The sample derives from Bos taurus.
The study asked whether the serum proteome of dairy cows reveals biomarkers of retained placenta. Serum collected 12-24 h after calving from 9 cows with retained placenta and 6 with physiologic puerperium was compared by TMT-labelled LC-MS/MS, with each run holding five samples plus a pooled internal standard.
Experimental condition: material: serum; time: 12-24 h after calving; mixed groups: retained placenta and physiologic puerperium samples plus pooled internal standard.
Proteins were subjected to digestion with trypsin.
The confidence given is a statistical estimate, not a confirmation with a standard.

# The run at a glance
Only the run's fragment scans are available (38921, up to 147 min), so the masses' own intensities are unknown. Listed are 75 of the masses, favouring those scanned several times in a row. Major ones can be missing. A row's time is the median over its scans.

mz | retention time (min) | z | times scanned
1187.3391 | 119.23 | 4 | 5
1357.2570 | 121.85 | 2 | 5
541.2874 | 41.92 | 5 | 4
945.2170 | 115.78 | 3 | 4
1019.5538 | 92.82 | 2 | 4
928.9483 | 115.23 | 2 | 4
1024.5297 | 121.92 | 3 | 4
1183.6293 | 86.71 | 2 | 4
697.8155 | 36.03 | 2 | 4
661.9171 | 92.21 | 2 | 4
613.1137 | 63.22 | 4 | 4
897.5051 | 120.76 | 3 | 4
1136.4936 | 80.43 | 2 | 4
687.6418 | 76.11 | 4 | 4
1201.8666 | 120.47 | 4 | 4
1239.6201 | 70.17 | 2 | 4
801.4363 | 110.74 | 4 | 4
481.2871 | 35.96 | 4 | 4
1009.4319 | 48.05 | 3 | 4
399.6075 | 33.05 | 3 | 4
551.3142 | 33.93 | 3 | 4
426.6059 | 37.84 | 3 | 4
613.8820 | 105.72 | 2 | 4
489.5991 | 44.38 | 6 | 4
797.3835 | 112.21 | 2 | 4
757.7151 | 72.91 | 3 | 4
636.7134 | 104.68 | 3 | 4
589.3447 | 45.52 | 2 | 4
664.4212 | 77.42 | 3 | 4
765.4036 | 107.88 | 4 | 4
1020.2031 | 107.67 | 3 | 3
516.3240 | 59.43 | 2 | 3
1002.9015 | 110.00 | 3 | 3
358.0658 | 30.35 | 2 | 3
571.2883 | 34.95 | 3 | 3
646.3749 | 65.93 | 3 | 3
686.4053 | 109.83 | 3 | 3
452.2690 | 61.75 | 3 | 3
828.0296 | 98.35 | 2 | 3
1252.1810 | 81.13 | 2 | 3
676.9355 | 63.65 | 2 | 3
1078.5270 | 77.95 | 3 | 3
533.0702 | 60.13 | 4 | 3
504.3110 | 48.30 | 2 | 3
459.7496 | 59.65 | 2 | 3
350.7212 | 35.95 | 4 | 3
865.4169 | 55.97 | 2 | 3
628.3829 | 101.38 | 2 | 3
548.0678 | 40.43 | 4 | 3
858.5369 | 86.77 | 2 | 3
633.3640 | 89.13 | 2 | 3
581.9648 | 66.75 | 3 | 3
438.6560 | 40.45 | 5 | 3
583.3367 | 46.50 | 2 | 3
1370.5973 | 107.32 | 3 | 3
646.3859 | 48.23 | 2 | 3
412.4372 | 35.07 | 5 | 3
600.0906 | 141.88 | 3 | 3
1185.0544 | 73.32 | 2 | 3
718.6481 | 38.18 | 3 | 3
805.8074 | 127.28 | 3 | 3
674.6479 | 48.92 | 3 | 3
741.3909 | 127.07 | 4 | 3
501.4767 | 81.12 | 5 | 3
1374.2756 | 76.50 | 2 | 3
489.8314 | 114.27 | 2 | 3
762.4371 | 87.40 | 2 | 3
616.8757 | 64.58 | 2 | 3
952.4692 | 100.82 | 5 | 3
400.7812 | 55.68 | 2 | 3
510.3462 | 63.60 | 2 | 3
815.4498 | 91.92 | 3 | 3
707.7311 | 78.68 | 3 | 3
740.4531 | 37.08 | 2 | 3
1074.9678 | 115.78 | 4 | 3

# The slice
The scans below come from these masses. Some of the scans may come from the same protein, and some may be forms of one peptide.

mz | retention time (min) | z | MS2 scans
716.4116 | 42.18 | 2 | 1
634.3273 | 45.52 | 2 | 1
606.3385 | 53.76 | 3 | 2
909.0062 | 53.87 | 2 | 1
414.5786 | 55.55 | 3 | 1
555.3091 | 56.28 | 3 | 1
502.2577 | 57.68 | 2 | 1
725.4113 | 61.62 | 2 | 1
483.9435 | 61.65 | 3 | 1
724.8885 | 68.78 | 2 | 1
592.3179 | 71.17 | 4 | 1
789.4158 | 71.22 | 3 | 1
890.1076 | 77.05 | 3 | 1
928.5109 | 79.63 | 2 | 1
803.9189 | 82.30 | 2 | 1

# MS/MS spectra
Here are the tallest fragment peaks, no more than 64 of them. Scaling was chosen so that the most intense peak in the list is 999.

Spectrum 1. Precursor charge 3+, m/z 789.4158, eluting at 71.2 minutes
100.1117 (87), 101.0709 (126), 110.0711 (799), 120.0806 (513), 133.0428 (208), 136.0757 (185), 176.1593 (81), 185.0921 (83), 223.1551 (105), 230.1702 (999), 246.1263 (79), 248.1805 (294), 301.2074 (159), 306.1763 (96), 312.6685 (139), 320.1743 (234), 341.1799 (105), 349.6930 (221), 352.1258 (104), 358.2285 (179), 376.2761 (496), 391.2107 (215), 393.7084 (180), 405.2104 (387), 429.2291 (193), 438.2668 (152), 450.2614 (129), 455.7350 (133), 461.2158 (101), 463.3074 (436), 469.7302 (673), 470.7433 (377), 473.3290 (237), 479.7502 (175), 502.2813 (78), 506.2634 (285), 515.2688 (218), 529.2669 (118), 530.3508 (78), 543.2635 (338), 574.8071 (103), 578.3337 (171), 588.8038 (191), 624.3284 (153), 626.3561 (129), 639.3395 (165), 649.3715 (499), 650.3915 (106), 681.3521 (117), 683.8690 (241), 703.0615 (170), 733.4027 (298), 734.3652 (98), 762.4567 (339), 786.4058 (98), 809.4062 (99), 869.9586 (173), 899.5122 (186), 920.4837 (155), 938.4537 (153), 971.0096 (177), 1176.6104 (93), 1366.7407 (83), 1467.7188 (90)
Peak labels:
tag ion	230.1702
imm. H	110.0711
imm. F	120.0806
y4	649.3715
y1	376.2761
y2	463.3074
b7-H2O 2+	470.7433
y5	762.4567
b8-H2O 2+	506.2634
b4 2+	320.1743
b8 2+	515.2688
b6 2+	429.2291
b9 2+	588.8038
y6	899.5122
imm. Y	136.0757
b5 2+	393.7084
b7 2+	479.7502
y3	578.3337
b4	639.3395
b1	301.2074
y6 2+	450.2614
imm. Q	101.0709
y2-H2O 2+	223.1551
b11 2+	734.3652
b5	786.4058
b9	1176.6104
b11	1467.7188
b3	502.2813
Peptide candidates:
* (tmt)-ANSHFATAFYQHLADSK(tmt) [0.99]
Protein: Antithrombin-III (SERPINC1, P41361)

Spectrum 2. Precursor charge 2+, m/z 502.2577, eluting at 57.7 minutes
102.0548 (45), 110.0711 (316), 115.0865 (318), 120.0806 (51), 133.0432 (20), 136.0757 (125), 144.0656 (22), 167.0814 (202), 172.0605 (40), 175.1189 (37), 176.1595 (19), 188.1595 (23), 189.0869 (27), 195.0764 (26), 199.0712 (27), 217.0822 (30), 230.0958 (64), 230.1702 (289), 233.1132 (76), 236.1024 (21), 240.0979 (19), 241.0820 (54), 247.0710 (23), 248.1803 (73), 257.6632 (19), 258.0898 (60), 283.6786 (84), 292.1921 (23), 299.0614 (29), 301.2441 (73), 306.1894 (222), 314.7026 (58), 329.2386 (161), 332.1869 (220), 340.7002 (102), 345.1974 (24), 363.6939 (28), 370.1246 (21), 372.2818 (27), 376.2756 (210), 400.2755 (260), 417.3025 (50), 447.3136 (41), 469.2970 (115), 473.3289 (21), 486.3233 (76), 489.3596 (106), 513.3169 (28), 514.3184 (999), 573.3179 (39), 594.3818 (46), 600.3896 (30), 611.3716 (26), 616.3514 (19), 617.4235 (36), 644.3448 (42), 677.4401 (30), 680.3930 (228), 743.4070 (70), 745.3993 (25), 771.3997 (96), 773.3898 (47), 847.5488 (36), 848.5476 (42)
Peak labels:
b3	514.3184
tag ion	230.1702
b2	400.2755
b1	329.2386
b5	771.3997
y2	233.1132
a3	486.3233
a1	301.2441
a5	743.4070
a2	372.2818
b4	611.3716
imm. C(cam)	133.0432
Peptide candidates:
* (tmt)-VANPC(cam)VD [0.90]
Protein: Antithrombin-III (SERPINC1, P41361)

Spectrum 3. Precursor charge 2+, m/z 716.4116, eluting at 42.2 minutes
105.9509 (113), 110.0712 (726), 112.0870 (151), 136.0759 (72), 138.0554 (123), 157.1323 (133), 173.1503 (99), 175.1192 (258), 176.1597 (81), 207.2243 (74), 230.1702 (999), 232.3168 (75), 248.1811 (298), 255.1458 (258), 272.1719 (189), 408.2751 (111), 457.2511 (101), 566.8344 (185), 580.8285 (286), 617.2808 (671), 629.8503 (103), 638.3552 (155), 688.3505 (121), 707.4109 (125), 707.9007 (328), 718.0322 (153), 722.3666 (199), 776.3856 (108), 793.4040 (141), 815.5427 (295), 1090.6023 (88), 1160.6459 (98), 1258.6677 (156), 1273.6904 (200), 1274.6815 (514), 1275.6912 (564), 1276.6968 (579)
Peak labels:
tag ion	230.1702
y5	617.2808
prec-NH3 2+	707.9007
b3	815.5427
b6 2+	580.8285
y2-NH3	255.1458
y1	175.1192
y2	272.1719
imm. R-NH3	112.0870
prec-H2O 2+	707.4109
y4	457.2511
b6	1160.6459
Peptide candidates:
* (tmt)-IK(tmt)DC(cam)GQPR [0.95]
Protein: Complement C1r subcomponent (C1R, A0A3Q1MGP1)

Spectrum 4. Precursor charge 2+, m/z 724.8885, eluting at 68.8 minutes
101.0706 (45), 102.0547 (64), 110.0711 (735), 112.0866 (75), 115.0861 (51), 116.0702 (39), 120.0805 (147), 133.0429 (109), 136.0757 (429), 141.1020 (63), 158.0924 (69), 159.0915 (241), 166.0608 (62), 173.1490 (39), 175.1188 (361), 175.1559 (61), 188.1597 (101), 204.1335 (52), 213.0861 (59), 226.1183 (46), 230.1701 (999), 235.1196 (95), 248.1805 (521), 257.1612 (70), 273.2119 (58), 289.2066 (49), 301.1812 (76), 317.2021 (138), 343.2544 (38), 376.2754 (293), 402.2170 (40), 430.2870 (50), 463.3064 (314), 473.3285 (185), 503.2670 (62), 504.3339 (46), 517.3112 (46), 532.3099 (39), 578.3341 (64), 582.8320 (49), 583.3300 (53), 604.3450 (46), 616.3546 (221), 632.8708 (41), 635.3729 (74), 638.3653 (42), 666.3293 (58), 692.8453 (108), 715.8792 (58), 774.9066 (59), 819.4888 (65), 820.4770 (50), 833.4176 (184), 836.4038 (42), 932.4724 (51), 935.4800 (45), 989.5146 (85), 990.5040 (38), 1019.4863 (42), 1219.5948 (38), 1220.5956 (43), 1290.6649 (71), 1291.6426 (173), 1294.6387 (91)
Peak labels:
tag ion	230.1701
y1	175.1188
imm. W	159.0915
y5	616.3546
b6	833.4176
b1	317.2021
b8	989.5146
imm. R-NH3	112.0866
y2-NH3	257.1612
y1-NH3	158.0924
prec-H2O 2+	715.8792
b7	932.4724
b2	430.2870
a1	289.2066
b3	517.3112
y9	1019.4863
Peptide candidates:
* (tmt)-SLSDNSVGWVR [0.99]
Protein: Ig-like domain-containing protein (A0AAA9SHI3)

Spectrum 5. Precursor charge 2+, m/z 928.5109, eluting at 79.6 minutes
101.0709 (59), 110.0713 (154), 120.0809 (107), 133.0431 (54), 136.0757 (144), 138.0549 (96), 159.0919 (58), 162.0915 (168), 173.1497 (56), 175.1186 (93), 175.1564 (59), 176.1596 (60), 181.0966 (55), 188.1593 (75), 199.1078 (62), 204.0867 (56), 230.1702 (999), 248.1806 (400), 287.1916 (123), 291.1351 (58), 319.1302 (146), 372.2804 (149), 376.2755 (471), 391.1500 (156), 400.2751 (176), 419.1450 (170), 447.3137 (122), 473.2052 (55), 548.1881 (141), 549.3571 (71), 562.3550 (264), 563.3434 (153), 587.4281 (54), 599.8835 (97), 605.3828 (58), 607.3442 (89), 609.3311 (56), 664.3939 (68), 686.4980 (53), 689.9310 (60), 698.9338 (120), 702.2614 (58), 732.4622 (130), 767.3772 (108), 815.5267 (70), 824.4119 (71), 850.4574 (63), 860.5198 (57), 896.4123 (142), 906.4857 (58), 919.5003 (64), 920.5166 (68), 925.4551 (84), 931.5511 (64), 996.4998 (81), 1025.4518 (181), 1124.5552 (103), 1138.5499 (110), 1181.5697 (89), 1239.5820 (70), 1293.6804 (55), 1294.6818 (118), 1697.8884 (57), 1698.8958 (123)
Peak labels:
tag ion	230.1702
y1	376.2755
y2	562.3550
b2	400.2751
b3	563.3434
a2	372.2804
imm. Y	136.0757
y4	732.4622
b1	287.1916
b10	1294.6818
b8	1124.5552
b9	1181.5697
b6	925.4551
b7	996.4998
b5	824.4119
b4	664.3939
y6	931.5511
prec-H2O 2+	919.5003
imm. Q	101.0709
imm. W	159.0919
y5	860.5198
y9	1293.6804
imm. C(cam)	133.0431
Peptide candidates:
* (tmt)-GLYTC(cam)TAQGIWK(tmt) [0.99]
Protein: Complement C1r subcomponent (C1R, A0A3Q1MGP1)

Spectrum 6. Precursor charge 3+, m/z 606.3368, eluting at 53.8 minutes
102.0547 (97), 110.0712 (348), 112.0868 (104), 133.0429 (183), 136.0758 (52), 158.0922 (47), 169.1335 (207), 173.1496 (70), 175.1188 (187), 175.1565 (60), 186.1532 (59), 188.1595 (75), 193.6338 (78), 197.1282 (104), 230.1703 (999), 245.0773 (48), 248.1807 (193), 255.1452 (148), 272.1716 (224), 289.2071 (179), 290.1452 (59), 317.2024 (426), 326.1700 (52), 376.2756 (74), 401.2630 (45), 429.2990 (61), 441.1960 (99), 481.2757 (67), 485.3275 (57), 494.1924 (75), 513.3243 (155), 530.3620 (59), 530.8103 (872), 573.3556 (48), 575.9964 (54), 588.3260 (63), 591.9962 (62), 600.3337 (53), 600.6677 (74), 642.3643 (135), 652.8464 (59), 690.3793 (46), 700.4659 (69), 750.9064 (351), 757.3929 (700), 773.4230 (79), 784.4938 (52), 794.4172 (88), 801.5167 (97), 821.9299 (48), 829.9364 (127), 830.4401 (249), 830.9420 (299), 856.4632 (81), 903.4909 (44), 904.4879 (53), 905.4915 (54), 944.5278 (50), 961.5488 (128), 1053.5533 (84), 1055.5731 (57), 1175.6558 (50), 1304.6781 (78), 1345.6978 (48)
Peak labels:
tag ion	230.1703
y7 2+	530.8103
b5	757.3929
b1	317.2024
y11 2+	750.9064
y2	272.1716
internal-PV-CO	169.1335
y1	175.1188
imm. C(cam)	133.0429
a1	289.2071
b3	513.3243
y2-NH3	255.1452
b4	642.3643
y6	961.5488
internal-PV	197.1282
imm. R-NH3	112.0868
internal-PVED	441.1960
y5	801.5167
imm. E	102.0547
b6	856.4632
b10 2+	773.4230
y9	1304.6781
prec-NH3 3+	600.6677
y4	700.4659
y6 2+	481.2757
y8 2+	588.3260
y9 2+	652.8464
a3	485.3275
prec-H2O 3+	600.3337
y5-NH3	784.4938
internal-PVE	326.1700
y6-NH3	944.5278
internal-ED	245.0773
y1-NH3	158.0922
internal-C(cam)TAK(tmt)	690.3793
y5 2+	401.2630
Peptide candidates:
* (tmt)-SPVEDVC(cam)TAK(tmt)PR [0.99]
Protein: Antithrombin-III (SERPINC1, P41361)

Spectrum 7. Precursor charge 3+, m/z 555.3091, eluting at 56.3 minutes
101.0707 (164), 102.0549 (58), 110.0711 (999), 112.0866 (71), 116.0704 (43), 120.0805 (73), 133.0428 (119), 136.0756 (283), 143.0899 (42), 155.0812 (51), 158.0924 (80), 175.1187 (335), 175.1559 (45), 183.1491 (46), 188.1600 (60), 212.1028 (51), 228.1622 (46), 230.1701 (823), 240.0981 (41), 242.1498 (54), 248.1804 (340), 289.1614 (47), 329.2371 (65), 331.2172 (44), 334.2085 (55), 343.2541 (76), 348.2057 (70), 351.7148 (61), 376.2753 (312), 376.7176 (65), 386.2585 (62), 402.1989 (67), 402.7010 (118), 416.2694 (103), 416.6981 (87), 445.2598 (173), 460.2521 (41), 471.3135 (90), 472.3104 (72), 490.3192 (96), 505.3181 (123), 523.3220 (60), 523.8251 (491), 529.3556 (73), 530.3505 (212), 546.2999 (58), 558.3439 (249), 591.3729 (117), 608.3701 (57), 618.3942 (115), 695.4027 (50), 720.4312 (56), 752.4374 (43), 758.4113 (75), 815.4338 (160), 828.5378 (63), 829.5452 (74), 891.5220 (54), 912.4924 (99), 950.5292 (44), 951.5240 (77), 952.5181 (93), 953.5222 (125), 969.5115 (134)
Peak labels:
imm. H	110.0711
tag ion	230.1701
y1	175.1187
b3	558.3439
a3	530.3505
b2	445.2598
y9	815.4338
y11	969.5115
y10	912.4924
y1-NH3	158.0924
y8	758.4113
imm. R-NH3	112.0866
b4 2+	348.2057
b5 2+	376.7176
b10 2+	546.2999
internal-GAL	242.1498
internal-GPG	212.1028
b4	695.4027
b1	331.2172
y4	460.2521
Peptide candidates:
* (tmt)-TNIHGPGGGALLGDR [0.99]
Protein: Complement C1r subcomponent (C1R, A0A3Q1MGP1)

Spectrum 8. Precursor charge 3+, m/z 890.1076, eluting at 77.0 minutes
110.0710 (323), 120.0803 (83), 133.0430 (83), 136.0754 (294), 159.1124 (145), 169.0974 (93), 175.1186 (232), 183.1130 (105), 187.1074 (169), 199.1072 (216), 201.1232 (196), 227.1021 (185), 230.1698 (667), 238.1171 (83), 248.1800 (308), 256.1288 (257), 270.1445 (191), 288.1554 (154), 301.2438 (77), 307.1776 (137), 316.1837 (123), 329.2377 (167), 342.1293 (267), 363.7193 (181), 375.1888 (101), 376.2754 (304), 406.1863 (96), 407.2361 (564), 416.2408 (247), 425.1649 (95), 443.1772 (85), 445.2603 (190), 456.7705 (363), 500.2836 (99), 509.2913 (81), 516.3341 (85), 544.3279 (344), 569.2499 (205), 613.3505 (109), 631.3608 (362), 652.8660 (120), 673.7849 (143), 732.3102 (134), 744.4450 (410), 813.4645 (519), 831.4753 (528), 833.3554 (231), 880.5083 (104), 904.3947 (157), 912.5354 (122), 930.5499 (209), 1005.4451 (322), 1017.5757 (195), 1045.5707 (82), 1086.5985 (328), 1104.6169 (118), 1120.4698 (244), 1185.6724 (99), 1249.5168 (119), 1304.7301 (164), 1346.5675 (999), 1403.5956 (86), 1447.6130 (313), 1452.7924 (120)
Peak labels:
tag ion	230.1698
b6	831.4753
b6-H2O	813.4645
b5	744.4450
b4	631.3608
b3	544.3279
y8	1005.4451
imm. Y	136.0754
y9	1120.4698
y1	175.1186
y6	833.3554
y4	569.2499
internal-SLS-H2O	270.1445
b2	445.2603
y7	904.3947
internal-SLS	288.1554
y5	732.3102
y10	1249.5168
b4-H2O	613.3505
internal-SLSS	375.1888
y3	406.1863
a3	516.3341
imm. C(cam)	133.0430
Peptide candidates:
* (tmt)-SQVSLSLSSVTTEDTATYYC(cam)AR [0.99]
Protein: Ig-like domain-containing protein (A0AAA9SHI3)

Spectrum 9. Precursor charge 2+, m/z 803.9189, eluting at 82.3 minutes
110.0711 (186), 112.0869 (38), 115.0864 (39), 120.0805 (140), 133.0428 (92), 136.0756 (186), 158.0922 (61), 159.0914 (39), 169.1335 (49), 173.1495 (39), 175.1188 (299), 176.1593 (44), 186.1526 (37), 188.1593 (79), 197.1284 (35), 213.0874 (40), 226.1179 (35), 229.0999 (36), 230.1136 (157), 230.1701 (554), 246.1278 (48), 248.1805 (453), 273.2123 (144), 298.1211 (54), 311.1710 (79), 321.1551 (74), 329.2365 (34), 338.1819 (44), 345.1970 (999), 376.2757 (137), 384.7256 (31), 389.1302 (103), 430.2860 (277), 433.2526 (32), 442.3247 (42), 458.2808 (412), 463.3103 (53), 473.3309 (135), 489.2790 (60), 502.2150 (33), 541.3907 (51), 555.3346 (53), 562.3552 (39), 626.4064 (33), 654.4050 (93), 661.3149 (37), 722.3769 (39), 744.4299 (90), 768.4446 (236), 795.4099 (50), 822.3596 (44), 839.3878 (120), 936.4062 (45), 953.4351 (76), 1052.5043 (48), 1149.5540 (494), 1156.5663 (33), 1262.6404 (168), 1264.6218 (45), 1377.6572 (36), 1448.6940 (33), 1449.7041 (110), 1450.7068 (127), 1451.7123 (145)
Peak labels:
b1	345.1970
tag ion	230.1701
y9	1149.5540
b2	458.2808
y1	175.1188
a2	430.2860
b5	768.4446
imm. Y	136.0756
y10	1262.6404
y6	839.3878
internal-PMC(cam)	389.1302
b4	654.4050
imm. C(cam)	133.0428
internal-PVN	311.1710
y7	953.4351
y2-NH3	321.1551
y1-NH3	158.0922
b3	555.3346
prec-NH3 2+	795.4099
internal-PV-CO	169.1335
y8	1052.5043
y7-NH3	936.4062
y2	338.1819
y6-NH3	822.3596
imm. R-NH3	112.0869
internal-PM	229.0999
internal-PV	197.1284
internal-PMC(cam)I	502.2150
b8	1156.5663
a4	626.4064
y3-H2O	433.2526
Peptide candidates:
* (tmt)-DIPVNPMC(cam)IYR [0.99]
Protein: Antithrombin-III (SERPINC1, P41361)

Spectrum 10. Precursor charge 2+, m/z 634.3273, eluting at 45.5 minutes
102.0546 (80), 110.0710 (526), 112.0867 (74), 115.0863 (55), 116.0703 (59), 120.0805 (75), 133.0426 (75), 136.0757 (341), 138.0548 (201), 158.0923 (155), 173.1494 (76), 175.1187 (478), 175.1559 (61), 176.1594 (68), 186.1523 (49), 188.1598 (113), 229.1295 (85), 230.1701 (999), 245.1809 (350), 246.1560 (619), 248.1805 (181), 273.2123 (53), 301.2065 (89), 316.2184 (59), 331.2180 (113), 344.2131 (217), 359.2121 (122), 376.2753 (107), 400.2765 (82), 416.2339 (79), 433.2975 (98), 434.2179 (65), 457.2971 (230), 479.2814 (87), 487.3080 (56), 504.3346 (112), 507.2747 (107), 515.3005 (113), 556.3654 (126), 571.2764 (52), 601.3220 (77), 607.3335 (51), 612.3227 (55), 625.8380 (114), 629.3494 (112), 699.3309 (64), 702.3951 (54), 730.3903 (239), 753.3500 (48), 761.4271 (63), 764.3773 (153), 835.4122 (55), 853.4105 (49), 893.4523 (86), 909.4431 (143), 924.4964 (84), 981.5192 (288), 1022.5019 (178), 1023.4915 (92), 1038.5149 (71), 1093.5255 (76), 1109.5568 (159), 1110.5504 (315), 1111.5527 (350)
Peak labels:
tag ion	230.1701
y2	246.1560
y1	175.1187
imm. Y	136.0757
b5	730.3903
b7	1022.5019
y1-NH3	158.0923
y8	909.4431
b1	359.2121
b3	515.3005
a1	331.2180
b4	629.3494
b6	893.4523
y2-NH3	229.1295
imm. E	102.0546
b2	416.2339
b8	1093.5255
imm. R-NH3	112.0867
a3	487.3080
b4-NH3	612.3227
a5	702.3951
y6	753.3500
Peptide candidates:
* (tmt)-EGVNTYEAR [0.99]
Protein: Complement C1r subcomponent (C1R, A0A3Q1MGP1)

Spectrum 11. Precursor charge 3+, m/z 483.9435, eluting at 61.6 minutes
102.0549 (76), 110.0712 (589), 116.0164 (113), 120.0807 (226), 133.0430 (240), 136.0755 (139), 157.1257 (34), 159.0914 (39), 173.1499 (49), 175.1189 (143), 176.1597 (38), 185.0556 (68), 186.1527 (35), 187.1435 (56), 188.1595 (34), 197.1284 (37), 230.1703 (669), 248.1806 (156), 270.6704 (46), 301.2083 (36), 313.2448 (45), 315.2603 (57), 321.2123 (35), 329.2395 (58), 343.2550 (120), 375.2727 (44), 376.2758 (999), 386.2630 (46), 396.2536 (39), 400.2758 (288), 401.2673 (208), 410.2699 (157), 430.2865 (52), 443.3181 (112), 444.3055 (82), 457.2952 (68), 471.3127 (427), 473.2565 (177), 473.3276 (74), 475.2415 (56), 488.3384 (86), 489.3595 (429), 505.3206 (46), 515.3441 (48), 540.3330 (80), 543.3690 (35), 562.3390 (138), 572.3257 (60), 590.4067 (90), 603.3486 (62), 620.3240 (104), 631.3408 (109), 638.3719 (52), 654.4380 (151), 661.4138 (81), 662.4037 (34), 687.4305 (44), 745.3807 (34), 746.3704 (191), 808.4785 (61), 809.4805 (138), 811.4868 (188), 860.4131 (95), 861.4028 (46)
Peak labels:
y1	376.2758
tag ion	230.1703
y2	489.3595
b3	471.3127
b2	400.2758
imm. C(cam)	133.0430
b5	746.3704
b1	343.2550
a3	443.3181
b4	631.3408
b6	860.4131
y3	590.4067
a4	603.3486
a1	315.2603
y4-NH3	687.4305
Peptide candidates:
* (tmt)-LGAC(cam)DNTLK(tmt) [0.99]
Protein: Antithrombin-III (SERPINC1, P41361) (or a close relative)

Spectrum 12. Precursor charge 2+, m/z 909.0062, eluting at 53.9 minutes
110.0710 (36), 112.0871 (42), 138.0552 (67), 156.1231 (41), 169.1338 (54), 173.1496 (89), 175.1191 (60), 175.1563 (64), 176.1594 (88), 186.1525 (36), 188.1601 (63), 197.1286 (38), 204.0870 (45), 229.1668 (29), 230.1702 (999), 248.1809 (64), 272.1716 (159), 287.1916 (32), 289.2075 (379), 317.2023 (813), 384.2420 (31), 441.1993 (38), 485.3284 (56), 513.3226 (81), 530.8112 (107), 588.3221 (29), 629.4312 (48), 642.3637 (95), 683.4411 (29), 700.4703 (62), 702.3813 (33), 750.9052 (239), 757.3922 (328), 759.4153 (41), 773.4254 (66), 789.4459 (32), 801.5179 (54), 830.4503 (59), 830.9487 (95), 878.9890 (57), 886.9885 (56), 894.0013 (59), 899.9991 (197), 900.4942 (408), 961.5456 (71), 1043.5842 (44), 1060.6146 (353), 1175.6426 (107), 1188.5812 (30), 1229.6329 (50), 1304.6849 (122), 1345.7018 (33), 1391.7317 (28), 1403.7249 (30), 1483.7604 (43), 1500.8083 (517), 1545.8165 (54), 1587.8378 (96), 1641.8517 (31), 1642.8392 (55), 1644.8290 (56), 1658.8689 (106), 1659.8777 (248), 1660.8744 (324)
The same neutral mass as scan 6, at another charge and at about the same time. Recurring here: scan 6's y2, y4, y5, y6, y7 2+, y8 2+, y9 and y11 2+.
Peak labels:
tag ion	230.1702
b1	317.2023
y11	1500.8083
prec-NH3 2+	900.4942
a1	289.2075
y7	1060.6146
b5	757.3922
y11 2+	750.9052
prec-H2O 2+	899.9991
y2	272.1716
y9	1304.6849
y7 2+	530.8112
y8	1175.6426
b4	642.3637
b3	513.3226
y6	961.5456
b10 2+	773.4254
y4	700.4703
y1	175.1191
a3	485.3284
internal-PV-CO	169.1338
y5	801.5179
y3	629.4312
y7-NH3	1043.5842
imm. R-NH3	112.0871
internal-PV	197.1286
internal-PVED	441.1993
y10 2+	702.3813
b9	1188.5812
y8 2+	588.3221
y4-NH3	683.4411
Peptide candidates:
* (tmt)-SPVEDVC(cam)TAK(tmt)PR [0.99]
Protein: Antithrombin-III (SERPINC1, P41361)

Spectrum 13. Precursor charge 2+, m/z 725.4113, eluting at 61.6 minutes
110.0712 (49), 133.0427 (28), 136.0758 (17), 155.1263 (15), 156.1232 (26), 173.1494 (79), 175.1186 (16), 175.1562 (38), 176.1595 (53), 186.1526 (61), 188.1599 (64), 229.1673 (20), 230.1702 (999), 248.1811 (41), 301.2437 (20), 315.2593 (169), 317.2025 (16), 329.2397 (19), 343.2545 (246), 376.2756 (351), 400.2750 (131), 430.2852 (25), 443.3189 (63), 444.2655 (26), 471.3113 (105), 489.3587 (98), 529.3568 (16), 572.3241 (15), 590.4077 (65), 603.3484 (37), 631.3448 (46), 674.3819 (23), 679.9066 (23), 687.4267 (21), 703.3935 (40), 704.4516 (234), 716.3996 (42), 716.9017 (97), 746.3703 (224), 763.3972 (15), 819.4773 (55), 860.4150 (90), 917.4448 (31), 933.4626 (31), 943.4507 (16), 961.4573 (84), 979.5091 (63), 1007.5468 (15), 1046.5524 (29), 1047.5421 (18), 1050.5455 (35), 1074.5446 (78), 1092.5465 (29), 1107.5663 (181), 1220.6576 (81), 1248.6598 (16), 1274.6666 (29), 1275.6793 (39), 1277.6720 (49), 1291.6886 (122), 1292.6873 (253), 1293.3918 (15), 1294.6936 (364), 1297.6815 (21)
Same neutral mass as scan 11, in a different charge state and at about the same time. The peaks in common include scan 11's b2, b3, b4, b5, b6, y1, y2 and y3.
Peak labels:
tag ion	230.1702
y1	376.2756
b1	343.2545
y4	704.4516
b5	746.3703
y8	1107.5663
a1	315.2593
b2	400.2750
b3	471.3113
y2	489.3587
prec-NH3 2+	716.9017
b6	860.4150
b7	961.4573
b8	1074.5446
y3	590.4077
a3	443.3189
y6	979.5091
y5	819.4773
b4	631.3448
prec-H2O 2+	716.3996
a4	603.3484
y7	1050.5455
a7	933.4626
a8	1046.5524
imm. C(cam)	133.0427
y4-NH3	687.4267
b7-H2O	943.4507
Peptide candidates:
* (tmt)-LGAC(cam)DNTLK(tmt) [0.99]
Protein: Antithrombin-III (SERPINC1, P41361) (or a close relative)

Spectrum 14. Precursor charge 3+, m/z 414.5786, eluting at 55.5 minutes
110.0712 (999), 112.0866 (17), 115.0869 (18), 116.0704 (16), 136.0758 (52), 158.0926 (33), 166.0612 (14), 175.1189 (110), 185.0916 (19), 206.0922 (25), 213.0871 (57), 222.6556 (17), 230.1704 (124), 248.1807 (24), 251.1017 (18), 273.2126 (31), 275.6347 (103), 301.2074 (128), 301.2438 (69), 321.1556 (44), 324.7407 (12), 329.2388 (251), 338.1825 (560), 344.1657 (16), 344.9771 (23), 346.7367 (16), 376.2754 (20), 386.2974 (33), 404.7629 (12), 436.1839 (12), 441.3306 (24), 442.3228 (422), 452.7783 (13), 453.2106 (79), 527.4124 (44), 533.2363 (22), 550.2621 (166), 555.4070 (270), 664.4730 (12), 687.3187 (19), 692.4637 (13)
Peak labels:
imm. H	110.0712
y2	338.1825
b2	442.3228
b3	555.4070
b1	329.2388
y4	550.2621
tag ion	230.1704
y1	175.1189
y4 2+	275.6347
y3	453.2106
a1	301.2438
internal-PD	213.0871
imm. Y	136.0758
a3	527.4124
y2-NH3	321.1556
y1-NH3	158.0926
y4-NH3	533.2363
y5	687.3187
internal-PD-CO	185.0916
imm. R-NH3	112.0866
b4 2+	346.7367
y5 2+	344.1657
b6 2+	452.7783
b4	692.4637
y3-NH3	436.1839
a4	664.4730
Peptide candidates:
* (tmt)-VIIHPDYR [0.99]
Protein: Complement C1r subcomponent (C1R, A0A3Q1MGP1)

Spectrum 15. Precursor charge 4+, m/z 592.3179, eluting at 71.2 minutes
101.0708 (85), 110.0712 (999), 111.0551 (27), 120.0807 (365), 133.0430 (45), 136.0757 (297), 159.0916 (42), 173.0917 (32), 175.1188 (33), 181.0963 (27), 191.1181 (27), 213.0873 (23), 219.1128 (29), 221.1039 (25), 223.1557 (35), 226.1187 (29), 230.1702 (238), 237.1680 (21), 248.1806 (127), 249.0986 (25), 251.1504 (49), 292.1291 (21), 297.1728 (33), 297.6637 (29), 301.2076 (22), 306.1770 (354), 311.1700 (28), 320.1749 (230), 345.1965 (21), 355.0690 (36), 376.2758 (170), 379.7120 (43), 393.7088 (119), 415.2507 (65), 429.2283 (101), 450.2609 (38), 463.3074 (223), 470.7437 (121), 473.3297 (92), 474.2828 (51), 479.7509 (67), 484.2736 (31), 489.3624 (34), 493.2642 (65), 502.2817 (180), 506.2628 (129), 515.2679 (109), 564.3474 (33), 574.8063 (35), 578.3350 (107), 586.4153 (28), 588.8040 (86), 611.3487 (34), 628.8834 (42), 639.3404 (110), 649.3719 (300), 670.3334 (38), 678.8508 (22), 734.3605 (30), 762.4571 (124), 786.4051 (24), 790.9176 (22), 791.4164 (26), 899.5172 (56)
The same neutral mass as scan 1, in a different charge state and at about the same time. Shared peaks include scan 1's b11 2+, y1, y2, y3, y4, y5, y6 and y6 2+.
Peak labels:
imm. H	110.0712
imm. F	120.0807
y4	649.3719
imm. Y	136.0757
tag ion	230.1702
b4 2+	320.1749
y2	463.3074
b3	502.2817
y1	376.2758
b8-H2O 2+	506.2628
y5	762.4571
b7-H2O 2+	470.7437
b5 2+	393.7088
b4	639.3404
b8 2+	515.2679
y3	578.3350
b6 2+	429.2283
b9 2+	588.8040
imm. Q	101.0708
b7 2+	479.7509
b2	415.2507
y6	899.5172
a3	474.2828
internal-HL	251.1504
y6 2+	450.2609
b10 2+	670.3334
internal-HL-CO	223.1557
a4	611.3487
internal-AT	173.0917
b3-H2O	484.2736
b11 2+	734.3605
internal-FA	219.1128
b4-H2O 2+	311.1700
internal-FA-CO	191.1181
y12 2+ isotope	791.4164
b5	786.4051
y12 2+	790.9176
b1	301.2076
internal-YQ	292.1291
Peptide candidates:
* (tmt)-ANSHFATAFYQHLADSK(tmt) [0.90]
Protein: Antithrombin-III (SERPINC1, P41361)

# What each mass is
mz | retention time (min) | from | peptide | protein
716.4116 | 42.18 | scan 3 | (tmt)-IK(tmt)DC(cam)GQPR | C1R
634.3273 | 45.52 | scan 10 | (tmt)-EGVNTYEAR | C1R
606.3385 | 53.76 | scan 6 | (tmt)-SPVEDVC(cam)TAK(tmt)PR | SERPINC1
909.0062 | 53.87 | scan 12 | (tmt)-SPVEDVC(cam)TAK(tmt)PR | SERPINC1
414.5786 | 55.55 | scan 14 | (tmt)-VIIHPDYR | C1R
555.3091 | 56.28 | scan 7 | (tmt)-TNIHGPGGGALLGDR | C1R
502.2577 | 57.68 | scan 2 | (tmt)-VANPC(cam)VD | SERPINC1
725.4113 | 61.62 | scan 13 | (tmt)-LGAC(cam)DNTLK(tmt) | SERPINC1 (or a close relative)
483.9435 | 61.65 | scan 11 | (tmt)-LGAC(cam)DNTLK(tmt) | SERPINC1 (or a close relative)
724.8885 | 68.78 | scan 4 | (tmt)-SLSDNSVGWVR | Ig-like domain-containing protein (A0AAA9SHI3)
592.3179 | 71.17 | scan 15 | (tmt)-ANSHFATAFYQHLADSK(tmt) | SERPINC1
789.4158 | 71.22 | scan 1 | (tmt)-ANSHFATAFYQHLADSK(tmt) | SERPINC1
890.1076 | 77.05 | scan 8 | (tmt)-SQVSLSLSSVTTEDTATYYC(cam)AR | Ig-like domain-containing protein (A0AAA9SHI3)
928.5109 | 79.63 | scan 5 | (tmt)-GLYTC(cam)TAQGIWK(tmt) | C1R
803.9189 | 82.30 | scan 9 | (tmt)-DIPVNPMC(cam)IYR | SERPINC1

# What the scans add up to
- Scans 1, 2, 6, 9, 11, 12, 13 and 15: 5 peptides of Antithrombin-III (SERPINC1, P41361). These scans cover residues 35-57, 87-103, 125-133 and 459-465 of its 465 residues. 1 of the peptides could also come from a close relative.
- Scans 3, 5, 7, 10 and 14: 5 peptides of Complement C1r subcomponent (C1R, A0A3Q1MGP1). These scans cover residues 387-394, 407-415, 439-450, 495-509 and 554-561 of its 719 residues.
- Scans 4 and 8: 2 peptides of Ig-like domain-containing protein (A0AAA9SHI3). These scans cover residues 47-57 and 95-116 of its 205 residues.